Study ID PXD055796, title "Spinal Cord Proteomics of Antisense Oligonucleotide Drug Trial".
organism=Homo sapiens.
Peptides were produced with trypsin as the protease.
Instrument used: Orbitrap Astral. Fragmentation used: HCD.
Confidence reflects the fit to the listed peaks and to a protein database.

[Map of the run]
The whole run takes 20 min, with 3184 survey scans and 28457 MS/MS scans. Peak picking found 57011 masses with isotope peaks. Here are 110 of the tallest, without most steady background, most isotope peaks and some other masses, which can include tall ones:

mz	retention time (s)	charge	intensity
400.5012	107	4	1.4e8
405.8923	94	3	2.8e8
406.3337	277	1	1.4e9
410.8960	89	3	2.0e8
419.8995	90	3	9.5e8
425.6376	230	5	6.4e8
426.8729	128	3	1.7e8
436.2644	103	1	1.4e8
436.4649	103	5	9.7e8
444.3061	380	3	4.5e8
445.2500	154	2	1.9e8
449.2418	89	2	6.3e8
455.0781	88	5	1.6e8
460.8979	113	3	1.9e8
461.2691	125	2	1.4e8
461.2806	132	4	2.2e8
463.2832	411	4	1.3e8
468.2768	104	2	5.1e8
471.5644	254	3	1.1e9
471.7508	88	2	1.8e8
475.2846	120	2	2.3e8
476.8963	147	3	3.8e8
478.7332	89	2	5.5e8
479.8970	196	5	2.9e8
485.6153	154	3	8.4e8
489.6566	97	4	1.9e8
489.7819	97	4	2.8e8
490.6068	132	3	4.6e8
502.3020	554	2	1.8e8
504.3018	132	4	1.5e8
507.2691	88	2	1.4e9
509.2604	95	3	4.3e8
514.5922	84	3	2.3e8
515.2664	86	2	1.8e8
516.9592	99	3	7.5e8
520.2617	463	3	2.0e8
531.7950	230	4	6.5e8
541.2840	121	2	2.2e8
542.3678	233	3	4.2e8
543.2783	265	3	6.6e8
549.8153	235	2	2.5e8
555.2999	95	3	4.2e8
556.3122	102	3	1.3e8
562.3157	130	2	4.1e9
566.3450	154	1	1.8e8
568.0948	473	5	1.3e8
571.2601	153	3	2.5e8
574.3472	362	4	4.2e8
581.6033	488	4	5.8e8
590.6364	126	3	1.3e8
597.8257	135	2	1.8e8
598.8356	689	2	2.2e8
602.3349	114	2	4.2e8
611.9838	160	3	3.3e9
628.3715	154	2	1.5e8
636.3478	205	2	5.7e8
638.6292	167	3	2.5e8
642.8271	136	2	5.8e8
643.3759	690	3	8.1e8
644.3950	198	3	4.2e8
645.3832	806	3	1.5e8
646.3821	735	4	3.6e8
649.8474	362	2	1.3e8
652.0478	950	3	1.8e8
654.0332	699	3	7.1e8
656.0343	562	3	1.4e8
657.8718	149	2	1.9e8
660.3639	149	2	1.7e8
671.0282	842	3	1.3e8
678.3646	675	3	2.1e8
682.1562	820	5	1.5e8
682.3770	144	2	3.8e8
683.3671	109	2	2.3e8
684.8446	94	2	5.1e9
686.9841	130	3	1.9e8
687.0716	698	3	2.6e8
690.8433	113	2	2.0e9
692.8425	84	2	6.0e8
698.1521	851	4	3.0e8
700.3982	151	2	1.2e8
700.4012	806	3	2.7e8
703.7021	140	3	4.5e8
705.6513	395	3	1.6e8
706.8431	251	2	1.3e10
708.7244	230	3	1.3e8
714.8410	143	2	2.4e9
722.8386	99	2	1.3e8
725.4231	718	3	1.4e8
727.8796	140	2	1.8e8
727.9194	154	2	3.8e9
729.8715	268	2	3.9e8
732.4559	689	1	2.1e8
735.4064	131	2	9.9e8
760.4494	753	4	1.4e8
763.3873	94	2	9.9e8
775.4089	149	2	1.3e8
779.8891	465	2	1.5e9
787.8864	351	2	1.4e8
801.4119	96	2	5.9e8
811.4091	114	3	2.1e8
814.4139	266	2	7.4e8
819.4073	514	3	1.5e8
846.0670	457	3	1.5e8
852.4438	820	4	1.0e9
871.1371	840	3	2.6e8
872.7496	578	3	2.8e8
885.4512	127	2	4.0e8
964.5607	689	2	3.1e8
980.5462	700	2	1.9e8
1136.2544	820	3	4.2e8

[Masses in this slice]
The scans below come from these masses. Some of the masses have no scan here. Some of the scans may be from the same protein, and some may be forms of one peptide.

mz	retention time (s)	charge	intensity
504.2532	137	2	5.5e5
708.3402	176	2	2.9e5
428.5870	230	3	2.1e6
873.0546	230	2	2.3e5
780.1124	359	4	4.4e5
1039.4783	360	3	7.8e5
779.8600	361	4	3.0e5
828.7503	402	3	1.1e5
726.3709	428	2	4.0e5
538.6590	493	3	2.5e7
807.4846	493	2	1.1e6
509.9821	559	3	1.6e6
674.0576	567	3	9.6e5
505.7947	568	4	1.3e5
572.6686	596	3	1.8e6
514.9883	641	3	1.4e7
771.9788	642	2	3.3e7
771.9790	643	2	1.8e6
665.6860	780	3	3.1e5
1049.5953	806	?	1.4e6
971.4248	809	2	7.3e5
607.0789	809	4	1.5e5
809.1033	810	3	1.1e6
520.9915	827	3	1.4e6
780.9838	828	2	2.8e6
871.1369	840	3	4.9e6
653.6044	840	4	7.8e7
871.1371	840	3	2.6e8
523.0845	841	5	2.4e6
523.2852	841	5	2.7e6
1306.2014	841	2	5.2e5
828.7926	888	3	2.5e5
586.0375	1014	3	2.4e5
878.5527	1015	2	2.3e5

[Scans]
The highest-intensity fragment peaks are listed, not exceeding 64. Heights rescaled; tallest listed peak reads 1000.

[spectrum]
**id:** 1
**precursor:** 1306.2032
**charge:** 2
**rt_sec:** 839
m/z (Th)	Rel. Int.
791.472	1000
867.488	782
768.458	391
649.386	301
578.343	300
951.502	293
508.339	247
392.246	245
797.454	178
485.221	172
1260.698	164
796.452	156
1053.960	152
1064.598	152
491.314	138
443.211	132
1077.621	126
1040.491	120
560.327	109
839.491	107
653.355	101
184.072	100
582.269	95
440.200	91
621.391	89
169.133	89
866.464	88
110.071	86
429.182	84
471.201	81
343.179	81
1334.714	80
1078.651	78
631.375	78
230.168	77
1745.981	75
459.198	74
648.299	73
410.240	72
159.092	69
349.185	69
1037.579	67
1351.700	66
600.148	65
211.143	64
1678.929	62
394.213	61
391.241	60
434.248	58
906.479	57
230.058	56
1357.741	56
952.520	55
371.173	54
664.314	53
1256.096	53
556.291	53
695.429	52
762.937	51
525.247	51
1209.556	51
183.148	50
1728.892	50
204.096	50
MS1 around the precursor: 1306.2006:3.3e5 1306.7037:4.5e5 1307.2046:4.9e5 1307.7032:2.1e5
Shortlist:
- (tmtpro)-SVSAFAPIC(cam)NPVLC(cam)PWGK(tmtpro) - confident
Fragment matches: [(508.339, "y2"), (791.472, "y4"), (951.502, "y5"), (1064.598, "y6"), (1260.698, "y8"), (392.246, "b1"), (491.314, "b2"), (578.343, "b3"), (649.386, "b4"), (796.452, "b5"), (867.488, "b6"), (1077.621, "b8"), (1351.700, "b10"), (560.327, "b3-H2O"), (631.375, "b4-H2O"), (621.391, "a4"), (768.458, "a5"), (839.491, "a6"), (183.148, "int. PI-CO"), (211.143, "int. PI"), (371.173, "int. PIC(cam)"), (471.201, "int. C(cam)NPV"), (582.269, "int. PIC(cam)NP"), (159.092, "imm(W)")]

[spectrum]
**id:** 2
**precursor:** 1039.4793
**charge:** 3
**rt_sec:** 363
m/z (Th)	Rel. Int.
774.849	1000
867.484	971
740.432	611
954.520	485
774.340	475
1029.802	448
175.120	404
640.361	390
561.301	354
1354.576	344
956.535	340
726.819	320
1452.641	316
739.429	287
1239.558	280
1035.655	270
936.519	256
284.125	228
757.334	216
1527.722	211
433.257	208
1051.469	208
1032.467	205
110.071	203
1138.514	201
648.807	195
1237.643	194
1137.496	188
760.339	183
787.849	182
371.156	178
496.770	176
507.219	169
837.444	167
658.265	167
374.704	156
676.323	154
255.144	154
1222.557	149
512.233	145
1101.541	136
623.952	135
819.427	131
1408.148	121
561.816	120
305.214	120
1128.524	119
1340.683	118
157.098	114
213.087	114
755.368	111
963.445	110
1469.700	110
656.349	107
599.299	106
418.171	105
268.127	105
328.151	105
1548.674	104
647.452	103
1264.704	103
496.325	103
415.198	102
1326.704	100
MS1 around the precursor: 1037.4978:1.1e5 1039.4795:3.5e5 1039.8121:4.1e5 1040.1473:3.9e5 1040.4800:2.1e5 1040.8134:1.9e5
Shortlist:
- (tmtpro)-STFVQSPADAC(cam)TPPDTSSASEDEGSLR - probable
Fragment matches: [(175.120, "y1"), (561.301, "y5"), (676.323, "y6"), (963.445, "y9"), (1137.496, "y11"), (774.340, "y15++"), (640.361, "b3"), (739.429, "b4"), (867.484, "b5"), (954.520, "b6"), (1237.643, "b9"), (1032.467, "y10-H2O"), (1354.576, "y26-NH3++"), (936.519, "b6-H2O"), (284.125, "int. PAD"), (371.156, "int. SPAD"), (305.214, "intact tag")]

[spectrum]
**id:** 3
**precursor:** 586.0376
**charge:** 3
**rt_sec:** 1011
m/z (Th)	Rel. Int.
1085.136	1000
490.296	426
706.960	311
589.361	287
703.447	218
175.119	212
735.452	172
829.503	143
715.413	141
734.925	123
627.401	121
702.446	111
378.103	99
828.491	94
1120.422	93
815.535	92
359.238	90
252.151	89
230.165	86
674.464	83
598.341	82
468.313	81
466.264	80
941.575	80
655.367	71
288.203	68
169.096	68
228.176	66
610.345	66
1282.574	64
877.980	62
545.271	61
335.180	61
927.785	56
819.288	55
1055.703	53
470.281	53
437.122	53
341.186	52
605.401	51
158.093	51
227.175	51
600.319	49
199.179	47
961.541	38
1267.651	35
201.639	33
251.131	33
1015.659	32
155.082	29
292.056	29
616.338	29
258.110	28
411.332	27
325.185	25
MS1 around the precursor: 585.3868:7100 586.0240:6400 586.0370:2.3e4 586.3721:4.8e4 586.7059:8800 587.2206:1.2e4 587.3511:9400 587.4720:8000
Shortlist:
- (tmtpro)-GQVLILLVEQALR - confident
Fragment matches: [(175.119, "y1"), (288.203, "y2"), (359.238, "y3"), (616.338, "y5"), (715.413, "y6"), (828.491, "y7"), (941.575, "y8"), (490.296, "b2"), (589.361, "b3"), (702.446, "b4"), (815.535, "b5"), (158.093, "y1-NH3"), (470.281, "y4-NH3"), (598.341, "y5-H2O")]

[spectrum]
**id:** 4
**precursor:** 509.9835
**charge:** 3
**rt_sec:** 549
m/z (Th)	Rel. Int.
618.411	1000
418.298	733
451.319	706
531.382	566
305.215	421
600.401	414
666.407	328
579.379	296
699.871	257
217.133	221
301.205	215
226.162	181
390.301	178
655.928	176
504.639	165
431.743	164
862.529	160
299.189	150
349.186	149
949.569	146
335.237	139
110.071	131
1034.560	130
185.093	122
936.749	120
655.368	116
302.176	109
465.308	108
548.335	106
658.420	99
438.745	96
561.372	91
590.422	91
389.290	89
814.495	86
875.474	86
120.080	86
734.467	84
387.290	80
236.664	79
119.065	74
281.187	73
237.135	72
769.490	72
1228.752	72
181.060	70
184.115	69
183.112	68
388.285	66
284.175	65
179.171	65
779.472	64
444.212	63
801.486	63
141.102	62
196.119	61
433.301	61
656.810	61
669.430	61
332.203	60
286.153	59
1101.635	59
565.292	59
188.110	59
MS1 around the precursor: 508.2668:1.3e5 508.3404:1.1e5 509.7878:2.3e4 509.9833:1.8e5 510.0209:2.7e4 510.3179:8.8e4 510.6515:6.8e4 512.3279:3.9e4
Shortlist:
- (tmtpro)-ILSPFSQK(tmtpro) - confident
Fragment matches: [(451.319, "y1"), (226.162, "y1++"), (579.379, "y2"), (666.407, "y3"), (418.298, "b1"), (531.382, "b2"), (618.411, "b3"), (862.529, "b5"), (949.569, "b6"), (600.401, "b3-H2O"), (390.301, "a1"), (590.422, "a3"), (185.093, "int. SP"), (120.080, "imm(F)"), (305.215, "intact tag")]

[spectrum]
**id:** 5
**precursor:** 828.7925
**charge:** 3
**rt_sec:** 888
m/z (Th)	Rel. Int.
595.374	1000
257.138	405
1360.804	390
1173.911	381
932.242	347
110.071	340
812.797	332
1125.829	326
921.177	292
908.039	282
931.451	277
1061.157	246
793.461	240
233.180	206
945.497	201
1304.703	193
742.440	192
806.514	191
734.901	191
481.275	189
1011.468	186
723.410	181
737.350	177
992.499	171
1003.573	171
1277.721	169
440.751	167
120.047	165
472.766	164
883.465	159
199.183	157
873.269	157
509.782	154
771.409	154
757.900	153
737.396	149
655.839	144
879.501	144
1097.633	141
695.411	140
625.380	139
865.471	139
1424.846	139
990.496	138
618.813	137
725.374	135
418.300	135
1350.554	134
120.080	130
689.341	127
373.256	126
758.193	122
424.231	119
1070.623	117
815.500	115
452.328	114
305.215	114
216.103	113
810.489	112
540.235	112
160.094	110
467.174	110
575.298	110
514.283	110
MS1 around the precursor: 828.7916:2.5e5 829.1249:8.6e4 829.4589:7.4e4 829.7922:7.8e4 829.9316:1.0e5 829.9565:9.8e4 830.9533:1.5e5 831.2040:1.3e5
Shortlist:
- (tmtpro)-MSLSPDGMLLAAIHFSGK(tmtpro) selected as M+1 - likely
Fragment matches: [(595.374, "y3"), (742.440, "y4"), (879.501, "y5"), (1360.804, "y10"), (723.410, "b4"), (992.499, "b7"), (695.411, "a4"), (110.071, "imm(H)"), (120.080, "imm(F)"), (305.215, "intact tag")]

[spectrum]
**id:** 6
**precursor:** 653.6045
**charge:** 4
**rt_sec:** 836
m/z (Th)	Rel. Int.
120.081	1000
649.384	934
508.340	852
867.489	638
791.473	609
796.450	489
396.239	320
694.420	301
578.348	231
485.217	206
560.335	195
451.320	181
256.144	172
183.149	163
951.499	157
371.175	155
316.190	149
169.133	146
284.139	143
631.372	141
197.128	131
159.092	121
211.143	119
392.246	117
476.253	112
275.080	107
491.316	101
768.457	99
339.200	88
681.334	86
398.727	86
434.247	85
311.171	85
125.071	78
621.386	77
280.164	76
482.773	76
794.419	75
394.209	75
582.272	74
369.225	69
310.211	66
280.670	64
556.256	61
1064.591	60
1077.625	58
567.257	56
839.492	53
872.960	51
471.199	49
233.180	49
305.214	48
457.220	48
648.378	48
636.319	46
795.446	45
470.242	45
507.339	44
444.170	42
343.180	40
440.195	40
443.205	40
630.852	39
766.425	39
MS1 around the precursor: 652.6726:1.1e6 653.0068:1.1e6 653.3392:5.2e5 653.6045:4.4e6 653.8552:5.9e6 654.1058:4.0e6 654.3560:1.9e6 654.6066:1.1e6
The same neutral mass as scan 1, at another charge and at about the same time. Shared peaks include that scan's b4, b5, b6, b8, y2, y4, y5 and y6.
Shortlist:
- (tmtpro)-SVSAFAPIC(cam)NPVLC(cam)PWGK(tmtpro) - confident
Fragment matches: [(451.320, "y1"), (508.340, "y2"), (694.420, "y3"), (791.473, "y4"), (396.239, "y4++"), (951.499, "y5"), (476.253, "y5++"), (1064.591, "y6"), (630.852, "y8++"), (872.960, "y12++"), (392.246, "b1"), (491.316, "b2"), (578.348, "b3"), (649.384, "b4"), (796.450, "b5"), (867.489, "b6"), (1077.625, "b8"), (339.200, "y3-NH3++"), (560.335, "b3-H2O"), (631.372, "b4-H2O"), (621.386, "a4"), (768.457, "a5"), (839.492, "a6"), (169.133, "int. PV-CO"), (183.149, "int. PI-CO"), (197.128, "int. PV"), (211.143, "int. PI"), (256.144, "int. PW-CO"), (275.080, "int. C(cam)N"), (284.139, "int. PW"), (310.211, "int. PVL"), (311.171, "int. NPV"), (371.175, "int. PIC(cam)"), (444.170, "int. C(cam)PW"), (470.242, "int. PVLC(cam)"), (471.199, "int. C(cam)NPV"), (485.217, "int. PIC(cam)N"), (582.272, "int. PIC(cam)NP"), (681.334, "int. PIC(cam)NPV"), (120.081, "imm(F)"), (159.092, "imm(W)"), (305.214, "intact tag")]

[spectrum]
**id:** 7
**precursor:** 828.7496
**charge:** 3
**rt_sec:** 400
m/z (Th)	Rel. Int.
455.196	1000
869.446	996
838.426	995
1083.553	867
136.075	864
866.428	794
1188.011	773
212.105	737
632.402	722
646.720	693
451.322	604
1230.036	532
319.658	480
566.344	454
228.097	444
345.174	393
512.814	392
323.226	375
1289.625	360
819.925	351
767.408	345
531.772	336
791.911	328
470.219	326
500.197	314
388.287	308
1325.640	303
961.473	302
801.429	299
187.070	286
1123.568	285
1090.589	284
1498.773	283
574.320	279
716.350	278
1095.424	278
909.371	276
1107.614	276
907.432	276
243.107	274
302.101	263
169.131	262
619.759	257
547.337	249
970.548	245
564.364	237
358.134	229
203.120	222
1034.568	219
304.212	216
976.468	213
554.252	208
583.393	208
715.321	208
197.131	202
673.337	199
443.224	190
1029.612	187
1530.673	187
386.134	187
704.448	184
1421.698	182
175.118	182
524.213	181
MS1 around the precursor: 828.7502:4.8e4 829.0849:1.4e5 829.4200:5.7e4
Shortlist:
- (tmtpro)-DM(ox)ADLPVPNQDVTSDDK(tmtpro) - probable
Fragment matches: [(451.322, "y1"), (566.344, "y2"), (869.446, "y5"), (1083.553, "y7"), (1325.640, "y9"), (866.428, "b5"), (838.426, "a5")]

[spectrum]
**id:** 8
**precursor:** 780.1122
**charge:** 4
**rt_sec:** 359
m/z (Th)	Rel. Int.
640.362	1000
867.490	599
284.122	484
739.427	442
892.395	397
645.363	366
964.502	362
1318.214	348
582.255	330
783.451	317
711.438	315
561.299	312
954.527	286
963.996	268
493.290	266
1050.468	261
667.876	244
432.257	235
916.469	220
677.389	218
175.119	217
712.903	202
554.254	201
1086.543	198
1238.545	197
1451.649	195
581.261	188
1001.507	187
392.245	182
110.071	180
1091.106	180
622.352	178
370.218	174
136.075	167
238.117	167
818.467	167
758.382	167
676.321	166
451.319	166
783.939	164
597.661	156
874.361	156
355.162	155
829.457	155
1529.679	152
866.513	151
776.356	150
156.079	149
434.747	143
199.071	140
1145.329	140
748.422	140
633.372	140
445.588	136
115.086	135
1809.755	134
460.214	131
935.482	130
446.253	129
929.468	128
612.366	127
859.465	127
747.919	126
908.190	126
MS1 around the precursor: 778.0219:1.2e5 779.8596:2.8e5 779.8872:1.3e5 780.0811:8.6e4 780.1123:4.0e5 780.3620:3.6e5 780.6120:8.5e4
Shortlist:
- (tmtpro)-STFVQSPADAC(cam)TPPDTSSASEDEGSLR selected as M+1 - confident
Fragment matches: [(175.119, "y1"), (432.257, "y4"), (561.299, "y5"), (676.321, "y6"), (892.395, "y8"), (1050.468, "y10"), (1238.545, "y12"), (392.245, "b1"), (493.290, "b2"), (640.362, "b3"), (739.427, "b4"), (867.490, "b5"), (954.527, "b6"), (1529.679, "y15-H2O"), (622.352, "b3-H2O"), (612.366, "a3"), (711.438, "a4"), (284.122, "int. PAD"), (355.162, "int. PADA")]

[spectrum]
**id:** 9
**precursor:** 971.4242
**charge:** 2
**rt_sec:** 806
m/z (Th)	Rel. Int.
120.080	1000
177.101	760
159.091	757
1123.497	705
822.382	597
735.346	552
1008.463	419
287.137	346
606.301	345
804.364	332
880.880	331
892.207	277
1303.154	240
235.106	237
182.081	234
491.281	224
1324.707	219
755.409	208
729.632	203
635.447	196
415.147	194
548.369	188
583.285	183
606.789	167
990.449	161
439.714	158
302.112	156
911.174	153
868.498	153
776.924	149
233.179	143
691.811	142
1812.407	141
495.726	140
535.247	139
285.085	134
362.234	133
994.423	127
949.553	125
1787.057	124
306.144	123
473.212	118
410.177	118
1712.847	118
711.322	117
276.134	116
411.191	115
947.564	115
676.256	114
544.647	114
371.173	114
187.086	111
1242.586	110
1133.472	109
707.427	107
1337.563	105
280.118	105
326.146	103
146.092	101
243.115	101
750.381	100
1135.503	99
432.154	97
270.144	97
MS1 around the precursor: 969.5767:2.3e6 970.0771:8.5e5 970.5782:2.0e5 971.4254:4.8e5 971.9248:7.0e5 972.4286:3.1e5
Shortlist:
- (tmtpro)-GEDESWDFGTGAGFY - confident
Fragment matches: [(182.081, "y1"), (362.234, "b1"), (491.281, "b2"), (606.301, "b3"), (735.346, "b4"), (822.382, "b5"), (1008.463, "b6"), (1123.497, "b7"), (804.364, "b5-H2O"), (990.449, "b6-H2O"), (276.134, "int. AGF"), (287.137, "int. GTGA"), (306.144, "int. FGT"), (120.080, "imm(F)"), (159.091, "imm(W)")]

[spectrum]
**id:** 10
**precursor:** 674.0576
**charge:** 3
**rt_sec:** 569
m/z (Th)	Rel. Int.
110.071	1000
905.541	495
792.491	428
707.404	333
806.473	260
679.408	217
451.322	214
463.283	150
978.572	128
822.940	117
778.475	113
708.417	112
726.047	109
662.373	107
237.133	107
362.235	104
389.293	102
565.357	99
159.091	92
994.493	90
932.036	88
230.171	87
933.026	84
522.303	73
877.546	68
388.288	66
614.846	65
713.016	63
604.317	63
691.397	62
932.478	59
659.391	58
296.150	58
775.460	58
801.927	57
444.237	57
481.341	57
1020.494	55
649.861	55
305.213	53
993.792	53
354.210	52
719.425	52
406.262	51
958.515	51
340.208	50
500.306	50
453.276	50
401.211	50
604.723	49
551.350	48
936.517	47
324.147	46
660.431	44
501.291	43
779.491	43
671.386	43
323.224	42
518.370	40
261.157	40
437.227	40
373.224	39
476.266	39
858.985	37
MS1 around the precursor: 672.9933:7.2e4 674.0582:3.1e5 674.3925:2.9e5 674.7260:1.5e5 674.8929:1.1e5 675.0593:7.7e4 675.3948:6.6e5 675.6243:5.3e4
Shortlist:
- (tmtpro)-TGPFVVHWLNNK(tmtpro) - confident
Fragment matches: [(451.322, "y1"), (565.357, "y2"), (679.408, "y3"), (340.208, "y3++"), (792.491, "y4"), (978.572, "y5"), (406.262, "b1"), (463.283, "b2"), (707.404, "b4"), (806.473, "b5"), (905.541, "b6"), (614.846, "b8++"), (671.386, "b9++"), (662.373, "y3-NH3"), (775.460, "y4-NH3"), (778.475, "a5"), (877.546, "a6"), (237.133, "int. VH"), (296.150, "int. HW-CO"), (324.147, "int. HW"), (437.227, "int. HWL"), (110.071, "imm(H)"), (159.091, "imm(W)"), (305.213, "intact tag")]

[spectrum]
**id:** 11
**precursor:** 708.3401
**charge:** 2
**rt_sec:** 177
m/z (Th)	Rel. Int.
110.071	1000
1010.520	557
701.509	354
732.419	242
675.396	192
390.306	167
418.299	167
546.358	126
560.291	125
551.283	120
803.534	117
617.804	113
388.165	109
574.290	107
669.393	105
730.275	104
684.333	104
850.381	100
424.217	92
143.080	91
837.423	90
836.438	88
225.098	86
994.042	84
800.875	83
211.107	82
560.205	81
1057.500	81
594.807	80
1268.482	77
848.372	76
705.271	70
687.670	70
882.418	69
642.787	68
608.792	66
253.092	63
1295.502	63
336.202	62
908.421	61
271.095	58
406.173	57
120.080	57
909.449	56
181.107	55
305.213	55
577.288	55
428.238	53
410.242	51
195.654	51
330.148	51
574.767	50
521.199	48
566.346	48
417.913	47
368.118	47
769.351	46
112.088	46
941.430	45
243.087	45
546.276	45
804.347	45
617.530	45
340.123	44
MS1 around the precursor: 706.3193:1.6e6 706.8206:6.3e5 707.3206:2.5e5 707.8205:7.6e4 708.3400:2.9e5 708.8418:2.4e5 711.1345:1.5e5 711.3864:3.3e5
Shortlist:
- (tmtpro)-LQEGYDHSY - confident
Fragment matches: [(406.173, "y3"), (521.199, "y4"), (418.299, "b1"), (546.358, "b2"), (675.396, "b3"), (732.419, "b4"), (1010.520, "b6"), (574.290, "b7++"), (617.804, "b8++"), (388.165, "y3-H2O"), (608.792, "b8-H2O++"), (390.306, "a1"), (225.098, "int. HS"), (253.092, "int. DH"), (340.123, "int. DHS"), (110.071, "imm(H)"), (305.213, "intact tag")]

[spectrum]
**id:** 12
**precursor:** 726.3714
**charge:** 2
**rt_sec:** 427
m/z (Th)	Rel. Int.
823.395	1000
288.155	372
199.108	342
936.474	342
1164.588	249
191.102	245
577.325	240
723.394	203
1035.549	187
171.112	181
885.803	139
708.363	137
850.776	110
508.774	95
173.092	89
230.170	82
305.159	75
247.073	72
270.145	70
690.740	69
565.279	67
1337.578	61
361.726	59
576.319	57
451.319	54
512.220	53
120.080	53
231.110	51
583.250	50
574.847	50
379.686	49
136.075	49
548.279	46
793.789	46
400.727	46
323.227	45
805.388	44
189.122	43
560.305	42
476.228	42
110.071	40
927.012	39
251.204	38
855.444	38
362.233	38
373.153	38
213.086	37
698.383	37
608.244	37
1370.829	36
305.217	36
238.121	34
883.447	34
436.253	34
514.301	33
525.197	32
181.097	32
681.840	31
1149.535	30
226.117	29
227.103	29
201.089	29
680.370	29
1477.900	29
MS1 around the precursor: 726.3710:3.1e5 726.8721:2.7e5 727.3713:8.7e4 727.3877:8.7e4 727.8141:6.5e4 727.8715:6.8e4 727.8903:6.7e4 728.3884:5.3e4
Shortlist:
- (tmtpro)-GTNMDIVEPTA - confident
Fragment matches: [(191.102, "y2"), (288.155, "y3"), (362.233, "b1"), (577.325, "b3"), (708.363, "b4"), (823.395, "b5"), (936.474, "b6"), (1035.549, "b7"), (1164.588, "b8"), (173.092, "y2-H2O"), (270.145, "y3-H2O"), (560.305, "b3-NH3"), (805.388, "b5-H2O"), (680.370, "a4"), (171.112, "int. PT-CO"), (181.097, "int. PT-H2O"), (199.108, "int. PT"), (227.103, "int. EP"), (247.073, "int. MD")]

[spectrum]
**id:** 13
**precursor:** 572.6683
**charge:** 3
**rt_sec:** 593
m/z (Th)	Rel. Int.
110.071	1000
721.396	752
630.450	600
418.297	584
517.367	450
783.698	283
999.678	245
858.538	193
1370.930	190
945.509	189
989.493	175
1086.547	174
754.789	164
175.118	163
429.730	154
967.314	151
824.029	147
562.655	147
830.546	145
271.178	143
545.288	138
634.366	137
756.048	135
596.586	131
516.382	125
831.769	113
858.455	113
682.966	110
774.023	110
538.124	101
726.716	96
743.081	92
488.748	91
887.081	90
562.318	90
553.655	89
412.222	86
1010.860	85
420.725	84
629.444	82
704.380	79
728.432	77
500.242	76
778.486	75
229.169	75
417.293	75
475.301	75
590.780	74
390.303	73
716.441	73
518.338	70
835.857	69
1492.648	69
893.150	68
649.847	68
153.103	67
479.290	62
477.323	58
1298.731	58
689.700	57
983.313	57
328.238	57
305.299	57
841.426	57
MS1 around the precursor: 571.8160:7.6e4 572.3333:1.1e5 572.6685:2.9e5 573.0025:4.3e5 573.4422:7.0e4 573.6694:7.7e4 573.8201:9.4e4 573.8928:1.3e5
Shortlist:
- (tmtpro)-IVLPMHSFAQLR - confident
Fragment matches: [(175.118, "y1"), (634.366, "y5"), (721.396, "y6"), (858.455, "y7"), (429.730, "y7++"), (989.493, "y8"), (1086.547, "y9"), (649.847, "y11++"), (418.297, "b1"), (517.367, "b2"), (630.450, "b3"), (858.538, "b5"), (271.178, "y2-NH3"), (841.426, "y7-NH3"), (420.725, "y7-H2O++"), (390.303, "a1"), (830.546, "a5"), (110.071, "imm(H)")]

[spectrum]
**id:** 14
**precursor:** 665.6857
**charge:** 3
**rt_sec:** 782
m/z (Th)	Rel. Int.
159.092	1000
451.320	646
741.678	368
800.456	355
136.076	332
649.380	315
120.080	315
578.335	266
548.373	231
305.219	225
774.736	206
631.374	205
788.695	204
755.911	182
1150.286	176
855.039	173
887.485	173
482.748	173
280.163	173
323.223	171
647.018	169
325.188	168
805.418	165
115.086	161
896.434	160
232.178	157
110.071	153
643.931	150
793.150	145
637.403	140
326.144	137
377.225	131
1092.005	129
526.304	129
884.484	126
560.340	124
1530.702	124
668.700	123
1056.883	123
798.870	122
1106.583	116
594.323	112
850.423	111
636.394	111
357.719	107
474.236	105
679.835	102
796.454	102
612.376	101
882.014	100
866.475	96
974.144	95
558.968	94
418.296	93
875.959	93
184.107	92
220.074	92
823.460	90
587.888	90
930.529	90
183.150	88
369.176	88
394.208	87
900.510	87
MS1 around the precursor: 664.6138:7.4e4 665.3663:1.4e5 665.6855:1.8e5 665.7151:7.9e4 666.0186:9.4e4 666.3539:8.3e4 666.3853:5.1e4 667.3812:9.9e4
Shortlist:
- (tmtpro)-LC(cam)ASC(cam)WIYWK(tmtpro) - confident
Fragment matches: [(451.320, "y1"), (637.403, "y2"), (800.456, "y3"), (418.296, "b1"), (578.335, "b2"), (896.434, "b5"), (136.076, "imm(Y)"), (159.092, "imm(W)")]

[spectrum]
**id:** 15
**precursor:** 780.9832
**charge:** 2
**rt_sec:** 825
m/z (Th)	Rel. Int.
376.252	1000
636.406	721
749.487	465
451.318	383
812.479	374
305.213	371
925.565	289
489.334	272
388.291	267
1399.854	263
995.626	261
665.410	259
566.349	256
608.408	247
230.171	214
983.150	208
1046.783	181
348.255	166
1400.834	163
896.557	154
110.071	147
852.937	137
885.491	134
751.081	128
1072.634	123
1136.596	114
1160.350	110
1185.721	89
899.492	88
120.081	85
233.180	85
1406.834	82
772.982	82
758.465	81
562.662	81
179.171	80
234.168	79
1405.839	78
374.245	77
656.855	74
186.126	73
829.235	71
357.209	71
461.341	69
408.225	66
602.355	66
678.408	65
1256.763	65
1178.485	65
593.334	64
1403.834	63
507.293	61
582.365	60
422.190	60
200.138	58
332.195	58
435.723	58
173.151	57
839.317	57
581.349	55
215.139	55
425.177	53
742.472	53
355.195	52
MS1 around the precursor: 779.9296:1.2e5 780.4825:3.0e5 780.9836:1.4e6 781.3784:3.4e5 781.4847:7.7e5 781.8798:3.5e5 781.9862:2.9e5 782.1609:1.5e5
Shortlist:
- (tmtpro)-AIFLFVDK(tmtpro) - confident
Fragment matches: [(451.318, "y1"), (566.349, "y2"), (665.410, "y3"), (812.479, "y4"), (925.565, "y5"), (1072.634, "y6"), (1185.721, "y7"), (376.252, "b1"), (489.334, "b2"), (636.406, "b3"), (749.487, "b4"), (896.557, "b5"), (995.626, "b6"), (348.255, "a1"), (461.341, "a2"), (608.408, "a3"), (374.245, "int. IFL"), (408.225, "int. FLF"), (507.293, "int. FLFV"), (120.081, "imm(F)"), (305.213, "intact tag")]

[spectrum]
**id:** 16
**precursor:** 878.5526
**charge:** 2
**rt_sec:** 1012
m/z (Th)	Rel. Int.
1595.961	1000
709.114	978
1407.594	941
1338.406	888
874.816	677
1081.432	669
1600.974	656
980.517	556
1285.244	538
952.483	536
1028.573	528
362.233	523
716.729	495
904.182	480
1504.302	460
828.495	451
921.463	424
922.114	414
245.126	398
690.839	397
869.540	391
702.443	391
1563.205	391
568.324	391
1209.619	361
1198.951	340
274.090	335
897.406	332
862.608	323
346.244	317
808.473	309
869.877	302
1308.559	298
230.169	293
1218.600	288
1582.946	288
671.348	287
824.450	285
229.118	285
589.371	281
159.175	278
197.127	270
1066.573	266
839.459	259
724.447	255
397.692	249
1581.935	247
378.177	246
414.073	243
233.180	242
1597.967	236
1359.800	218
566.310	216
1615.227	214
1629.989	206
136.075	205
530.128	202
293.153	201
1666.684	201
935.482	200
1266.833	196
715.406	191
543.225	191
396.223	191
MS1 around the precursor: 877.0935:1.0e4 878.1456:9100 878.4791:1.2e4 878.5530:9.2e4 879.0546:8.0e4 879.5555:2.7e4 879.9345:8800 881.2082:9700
The same neutral mass as scan 3, at another charge and at about the same time. The peaks in common include that scan's b3, b4, y6 and y7.
Shortlist:
- (tmtpro)-GQVLILLVEQALR - probable
Fragment matches: [(715.406, "y6"), (828.495, "y7"), (1266.833, "y11"), (362.233, "b1"), (589.371, "b3"), (702.443, "b4"), (869.540, "precursor-H2O++")]

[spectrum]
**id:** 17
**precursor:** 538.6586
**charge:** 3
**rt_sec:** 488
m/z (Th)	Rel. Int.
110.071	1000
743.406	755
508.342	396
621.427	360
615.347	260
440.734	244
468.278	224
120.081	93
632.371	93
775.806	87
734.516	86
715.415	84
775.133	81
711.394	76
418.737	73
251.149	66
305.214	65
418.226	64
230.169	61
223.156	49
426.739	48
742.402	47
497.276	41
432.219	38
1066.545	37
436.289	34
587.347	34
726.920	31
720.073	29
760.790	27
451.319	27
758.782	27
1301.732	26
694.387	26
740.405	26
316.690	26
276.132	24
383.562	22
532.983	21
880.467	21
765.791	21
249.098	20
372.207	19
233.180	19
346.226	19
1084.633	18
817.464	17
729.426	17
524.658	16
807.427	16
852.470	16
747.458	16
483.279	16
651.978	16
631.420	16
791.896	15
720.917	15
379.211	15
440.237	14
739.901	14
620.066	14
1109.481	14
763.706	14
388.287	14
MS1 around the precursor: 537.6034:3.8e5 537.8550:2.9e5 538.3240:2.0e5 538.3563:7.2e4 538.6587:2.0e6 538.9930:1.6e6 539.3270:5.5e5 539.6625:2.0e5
Shortlist:
- (tmtpro)-YFQHLLGK(tmtpro) - confident
Fragment matches: [(451.319, "y1"), (508.342, "y2"), (621.427, "y3"), (734.516, "y4"), (436.289, "y5++"), (468.278, "b1"), (615.347, "b2"), (743.406, "b3"), (880.467, "b4"), (440.734, "b4++"), (497.276, "b5++"), (432.219, "b4-NH3++"), (587.347, "a2"), (715.415, "a3"), (852.470, "a4"), (532.983, "precursor-NH3+++"), (223.156, "int. HL-CO"), (251.149, "int. HL"), (276.132, "int. FQ"), (379.211, "int. QHL"), (110.071, "imm(H)"), (120.081, "imm(F)"), (305.214, "intact tag")]

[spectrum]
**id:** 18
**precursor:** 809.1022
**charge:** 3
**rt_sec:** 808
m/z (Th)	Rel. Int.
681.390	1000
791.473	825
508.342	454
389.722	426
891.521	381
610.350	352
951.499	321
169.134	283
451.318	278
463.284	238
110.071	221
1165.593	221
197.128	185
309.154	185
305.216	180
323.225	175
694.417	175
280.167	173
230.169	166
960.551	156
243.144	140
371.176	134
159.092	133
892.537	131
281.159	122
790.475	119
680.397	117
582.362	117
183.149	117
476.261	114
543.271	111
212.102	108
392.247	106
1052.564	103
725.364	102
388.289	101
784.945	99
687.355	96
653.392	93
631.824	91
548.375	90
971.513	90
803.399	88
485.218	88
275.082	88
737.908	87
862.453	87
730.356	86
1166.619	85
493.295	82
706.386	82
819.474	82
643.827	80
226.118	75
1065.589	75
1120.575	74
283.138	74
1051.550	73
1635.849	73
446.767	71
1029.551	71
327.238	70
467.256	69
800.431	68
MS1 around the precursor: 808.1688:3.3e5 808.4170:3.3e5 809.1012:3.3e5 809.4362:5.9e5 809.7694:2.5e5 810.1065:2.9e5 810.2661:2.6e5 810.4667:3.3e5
Compared with scan 6, the neutral mass is about 186.10 Da lighter. The peaks in common include scan 6's b1, y1, y2, y3, y4, y5 and y5++. Shifted by that mass: that scan's b4 to 463.284 (b2 here), b5 to 610.350 (b3 here), b6 to 681.390 (b4 here), b8 to 891.521 (b6 here).
Shortlist:
- (tmtpro)-SAFAPIC(cam)NPVLC(cam)PWGK(tmtpro) - confident
Fragment matches: [(451.318, "y1"), (508.342, "y2"), (694.417, "y3"), (791.473, "y4"), (951.499, "y5"), (476.261, "y5++"), (392.247, "b1"), (463.284, "b2"), (610.350, "b3"), (681.390, "b4"), (891.521, "b6"), (1051.550, "b7"), (1165.593, "b8"), (582.362, "a3"), (653.392, "a4"), (169.134, "int. PV-CO"), (197.128, "int. PV"), (212.102, "int. NP"), (275.082, "int. C(cam)N"), (371.176, "int. PIC(cam)"), (485.218, "int. PIC(cam)N"), (159.092, "imm(W)"), (305.216, "intact tag")]

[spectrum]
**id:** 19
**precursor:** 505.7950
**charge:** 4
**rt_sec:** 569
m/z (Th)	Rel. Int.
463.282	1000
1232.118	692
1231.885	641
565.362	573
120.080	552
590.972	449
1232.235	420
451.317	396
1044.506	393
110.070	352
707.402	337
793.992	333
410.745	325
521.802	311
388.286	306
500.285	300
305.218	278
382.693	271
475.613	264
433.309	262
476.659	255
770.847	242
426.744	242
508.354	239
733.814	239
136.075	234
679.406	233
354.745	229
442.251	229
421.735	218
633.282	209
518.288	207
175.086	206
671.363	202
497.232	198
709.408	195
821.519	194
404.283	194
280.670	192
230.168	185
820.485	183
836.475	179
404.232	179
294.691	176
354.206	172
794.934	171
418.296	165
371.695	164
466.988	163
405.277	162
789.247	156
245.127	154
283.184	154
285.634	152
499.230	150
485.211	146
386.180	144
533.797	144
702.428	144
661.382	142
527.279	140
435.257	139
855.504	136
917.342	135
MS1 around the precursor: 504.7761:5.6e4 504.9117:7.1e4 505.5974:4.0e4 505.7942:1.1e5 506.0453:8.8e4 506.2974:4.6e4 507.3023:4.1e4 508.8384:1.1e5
The same neutral mass as scan 10, in a different charge state and at about the same time. Shared peaks include that scan's b2, b4, y1, y2 and y3.
Shortlist:
- (tmtpro)-TGPFVVHWLNNK(tmtpro) - confident
Fragment matches: [(451.317, "y1"), (565.362, "y2"), (283.184, "y2++"), (679.406, "y3"), (463.282, "b2"), (707.402, "b4"), (521.802, "b7++"), (433.309, "y1-H2O"), (110.070, "imm(H)"), (120.080, "imm(F)")]

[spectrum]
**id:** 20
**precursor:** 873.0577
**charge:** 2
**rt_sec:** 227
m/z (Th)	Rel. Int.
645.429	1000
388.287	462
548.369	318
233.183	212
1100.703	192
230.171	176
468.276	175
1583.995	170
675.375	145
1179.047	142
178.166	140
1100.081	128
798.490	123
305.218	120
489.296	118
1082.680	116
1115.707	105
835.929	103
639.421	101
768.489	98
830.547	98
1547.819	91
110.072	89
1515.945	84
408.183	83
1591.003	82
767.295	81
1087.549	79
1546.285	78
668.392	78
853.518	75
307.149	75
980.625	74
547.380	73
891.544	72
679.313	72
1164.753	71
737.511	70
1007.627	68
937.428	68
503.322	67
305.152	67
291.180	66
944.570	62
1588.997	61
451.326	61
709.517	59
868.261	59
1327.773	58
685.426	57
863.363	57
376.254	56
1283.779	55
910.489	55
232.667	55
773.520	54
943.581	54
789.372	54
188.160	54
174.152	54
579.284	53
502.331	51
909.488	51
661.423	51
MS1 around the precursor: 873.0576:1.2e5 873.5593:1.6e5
Shortlist:
- (tmtpro)-YLSK(tmtpro)PPK(tmtpro) - confident
Fragment matches: [(451.326, "y1"), (548.369, "y2"), (645.429, "y3"), (1164.753, "y5"), (639.421, "y6++"), (468.276, "b1"), (668.392, "b3"), (1100.703, "b4"), (1082.680, "b4-H2O")]

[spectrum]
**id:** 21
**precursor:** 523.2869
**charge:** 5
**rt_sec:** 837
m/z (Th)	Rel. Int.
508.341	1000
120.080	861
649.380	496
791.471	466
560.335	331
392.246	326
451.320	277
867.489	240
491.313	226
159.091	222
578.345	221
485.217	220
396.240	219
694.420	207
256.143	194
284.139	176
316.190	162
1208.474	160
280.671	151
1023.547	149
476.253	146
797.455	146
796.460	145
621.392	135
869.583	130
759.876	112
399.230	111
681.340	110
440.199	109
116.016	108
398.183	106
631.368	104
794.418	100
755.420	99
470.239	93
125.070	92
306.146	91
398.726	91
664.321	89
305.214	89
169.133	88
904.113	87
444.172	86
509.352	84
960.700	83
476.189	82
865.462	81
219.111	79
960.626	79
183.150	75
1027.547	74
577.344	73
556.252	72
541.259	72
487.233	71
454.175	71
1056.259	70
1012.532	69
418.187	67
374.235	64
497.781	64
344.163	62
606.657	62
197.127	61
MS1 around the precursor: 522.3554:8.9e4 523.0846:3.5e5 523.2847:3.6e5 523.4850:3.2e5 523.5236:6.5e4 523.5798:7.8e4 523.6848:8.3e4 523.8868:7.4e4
Shortlist:
- (tmtpro)-SVSAFAPIC(cam)NPVLC(cam)PWGK(tmtpro) selected as M+1 - confident
Fragment matches: [(451.320, "y1"), (508.341, "y2"), (694.420, "y3"), (791.471, "y4"), (396.240, "y4++"), (476.253, "y5++"), (392.246, "b1"), (491.313, "b2"), (578.345, "b3"), (649.380, "b4"), (867.489, "b6"), (560.335, "b3-H2O"), (631.368, "b4-H2O"), (621.392, "a4"), (169.133, "int. PV-CO"), (197.127, "int. PV"), (219.111, "int. AF"), (256.143, "int. PW-CO"), (284.139, "int. PW"), (306.146, "int. SAF"), (444.172, "int. C(cam)PW"), (470.239, "int. PVLC(cam)"), (485.217, "int. PIC(cam)N"), (681.340, "int. PIC(cam)NPV"), (120.080, "imm(F)"), (159.091, "imm(W)"), (305.214, "intact tag")]

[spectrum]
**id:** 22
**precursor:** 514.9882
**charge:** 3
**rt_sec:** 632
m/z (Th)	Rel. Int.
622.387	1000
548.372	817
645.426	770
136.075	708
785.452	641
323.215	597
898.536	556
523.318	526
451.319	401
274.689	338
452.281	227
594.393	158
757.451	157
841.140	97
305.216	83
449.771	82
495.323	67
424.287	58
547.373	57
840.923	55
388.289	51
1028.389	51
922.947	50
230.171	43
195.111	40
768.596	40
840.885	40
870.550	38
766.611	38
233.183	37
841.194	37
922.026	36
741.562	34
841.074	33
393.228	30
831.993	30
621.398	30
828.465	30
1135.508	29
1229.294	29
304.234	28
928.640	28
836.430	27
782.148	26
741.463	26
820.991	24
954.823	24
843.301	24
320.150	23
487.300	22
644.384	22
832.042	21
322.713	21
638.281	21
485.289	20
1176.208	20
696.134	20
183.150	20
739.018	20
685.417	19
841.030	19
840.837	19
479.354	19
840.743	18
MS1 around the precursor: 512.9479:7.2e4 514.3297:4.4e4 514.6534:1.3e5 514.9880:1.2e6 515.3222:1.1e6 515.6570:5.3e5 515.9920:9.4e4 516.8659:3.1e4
Shortlist:
- (tmtpro)-FAVYLPPK(tmtpro) - confident
Fragment matches: [(451.319, "y1"), (548.372, "y2"), (274.689, "y2++"), (645.426, "y3"), (323.215, "y3++"), (452.281, "b1"), (523.318, "b2"), (622.387, "b3"), (785.452, "b4"), (898.536, "b5"), (424.287, "a1"), (495.323, "a2"), (594.393, "a3"), (757.451, "a4"), (195.111, "int. PP"), (136.075, "imm(Y)"), (305.216, "intact tag")]

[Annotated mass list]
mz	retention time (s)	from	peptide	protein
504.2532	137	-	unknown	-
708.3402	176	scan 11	(tmtpro)-LQEGYDHSY	ESD
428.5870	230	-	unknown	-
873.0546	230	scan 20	(tmtpro)-YLSK(tmtpro)PPK(tmtpro)	DIP2B
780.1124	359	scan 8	(tmtpro)-STFVQSPADAC(cam)TPPDTSSASEDEGSLR selected as M+1	DIP2B
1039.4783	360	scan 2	(tmtpro)-STFVQSPADAC(cam)TPPDTSSASEDEGSLR	DIP2B
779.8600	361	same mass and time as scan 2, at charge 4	(tmtpro)-STFVQSPADAC(cam)TPPDTSSASEDEGSLR	DIP2B
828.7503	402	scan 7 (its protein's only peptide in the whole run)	(tmtpro)-DM(ox)ADLPVPNQDVTSDDK(tmtpro)	REPS2 (rests on one peptide)
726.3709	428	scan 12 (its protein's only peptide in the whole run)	(tmtpro)-GTNMDIVEPTA	PRKAR2B (rests on one peptide)
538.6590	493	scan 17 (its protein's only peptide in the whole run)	(tmtpro)-YFQHLLGK(tmtpro)	HYOU1 (rests on one peptide)
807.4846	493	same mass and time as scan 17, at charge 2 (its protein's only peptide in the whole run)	(tmtpro)-YFQHLLGK(tmtpro)	HYOU1 (rests on one peptide)
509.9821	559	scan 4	(tmtpro)-ILSPFSQK(tmtpro)	DMXL1
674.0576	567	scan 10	(tmtpro)-TGPFVVHWLNNK(tmtpro)	DMXL1
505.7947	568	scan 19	(tmtpro)-TGPFVVHWLNNK(tmtpro)	DMXL1
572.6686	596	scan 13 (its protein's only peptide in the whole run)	(tmtpro)-IVLPMHSFAQLR	TRAPPC10 (rests on one peptide)
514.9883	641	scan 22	(tmtpro)-FAVYLPPK(tmtpro)	ESD
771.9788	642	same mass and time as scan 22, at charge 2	(tmtpro)-FAVYLPPK(tmtpro)	ESD
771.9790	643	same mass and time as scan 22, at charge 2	(tmtpro)-FAVYLPPK(tmtpro)	ESD
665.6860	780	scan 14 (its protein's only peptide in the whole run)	(tmtpro)-LC(cam)ASC(cam)WIYWK(tmtpro)	MTA2 (rests on one peptide)
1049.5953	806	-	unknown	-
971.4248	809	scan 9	(tmtpro)-GEDESWDFGTGAGFY	ESD
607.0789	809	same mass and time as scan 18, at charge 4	(tmtpro)-SAFAPIC(cam)NPVLC(cam)PWGK(tmtpro)	ESD
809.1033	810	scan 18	(tmtpro)-SAFAPIC(cam)NPVLC(cam)PWGK(tmtpro)	ESD
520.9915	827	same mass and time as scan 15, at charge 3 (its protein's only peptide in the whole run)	(tmtpro)-AIFLFVDK(tmtpro)	GABARAPL2 (rests on one peptide)
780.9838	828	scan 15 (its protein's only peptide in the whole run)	(tmtpro)-AIFLFVDK(tmtpro)	GABARAPL2 (rests on one peptide)
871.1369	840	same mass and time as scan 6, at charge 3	(tmtpro)-SVSAFAPIC(cam)NPVLC(cam)PWGK(tmtpro)	ESD
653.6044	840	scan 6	(tmtpro)-SVSAFAPIC(cam)NPVLC(cam)PWGK(tmtpro)	ESD
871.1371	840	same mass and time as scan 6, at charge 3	(tmtpro)-SVSAFAPIC(cam)NPVLC(cam)PWGK(tmtpro)	ESD
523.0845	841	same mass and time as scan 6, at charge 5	(tmtpro)-SVSAFAPIC(cam)NPVLC(cam)PWGK(tmtpro)	ESD
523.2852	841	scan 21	(tmtpro)-SVSAFAPIC(cam)NPVLC(cam)PWGK(tmtpro) selected as M+1	ESD
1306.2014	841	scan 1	(tmtpro)-SVSAFAPIC(cam)NPVLC(cam)PWGK(tmtpro)	ESD
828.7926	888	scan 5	(tmtpro)-MSLSPDGMLLAAIHFSGK(tmtpro) selected as M+1 (uncertain)	NBAS, if the peptide is right
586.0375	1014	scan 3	(tmtpro)-GQVLILLVEQALR	NBAS
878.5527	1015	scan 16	(tmtpro)-GQVLILLVEQALR	NBAS

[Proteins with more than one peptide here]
- Scans 1, 6, 9, 11, 18, 21 and 22: 5 peptides of S-formylglutathione hydrolase (ESD, P10768). These scans cover residues 32-39, 92-106, 168-185 and 254-262 of its 282 residues.
- Scans 2, 8 and 20: 2 peptides of Disco-interacting protein 2 homolog B (DIP2B, Q9P265). These scans cover residues 129-155 and 494-500 of its 1576 residues.
- Scans 4, 10 and 19: 2 peptides of DmX-like protein 1 (DMXL1, Q9Y485). These scans cover residues 387-398 and 922-929 of its 3027 residues.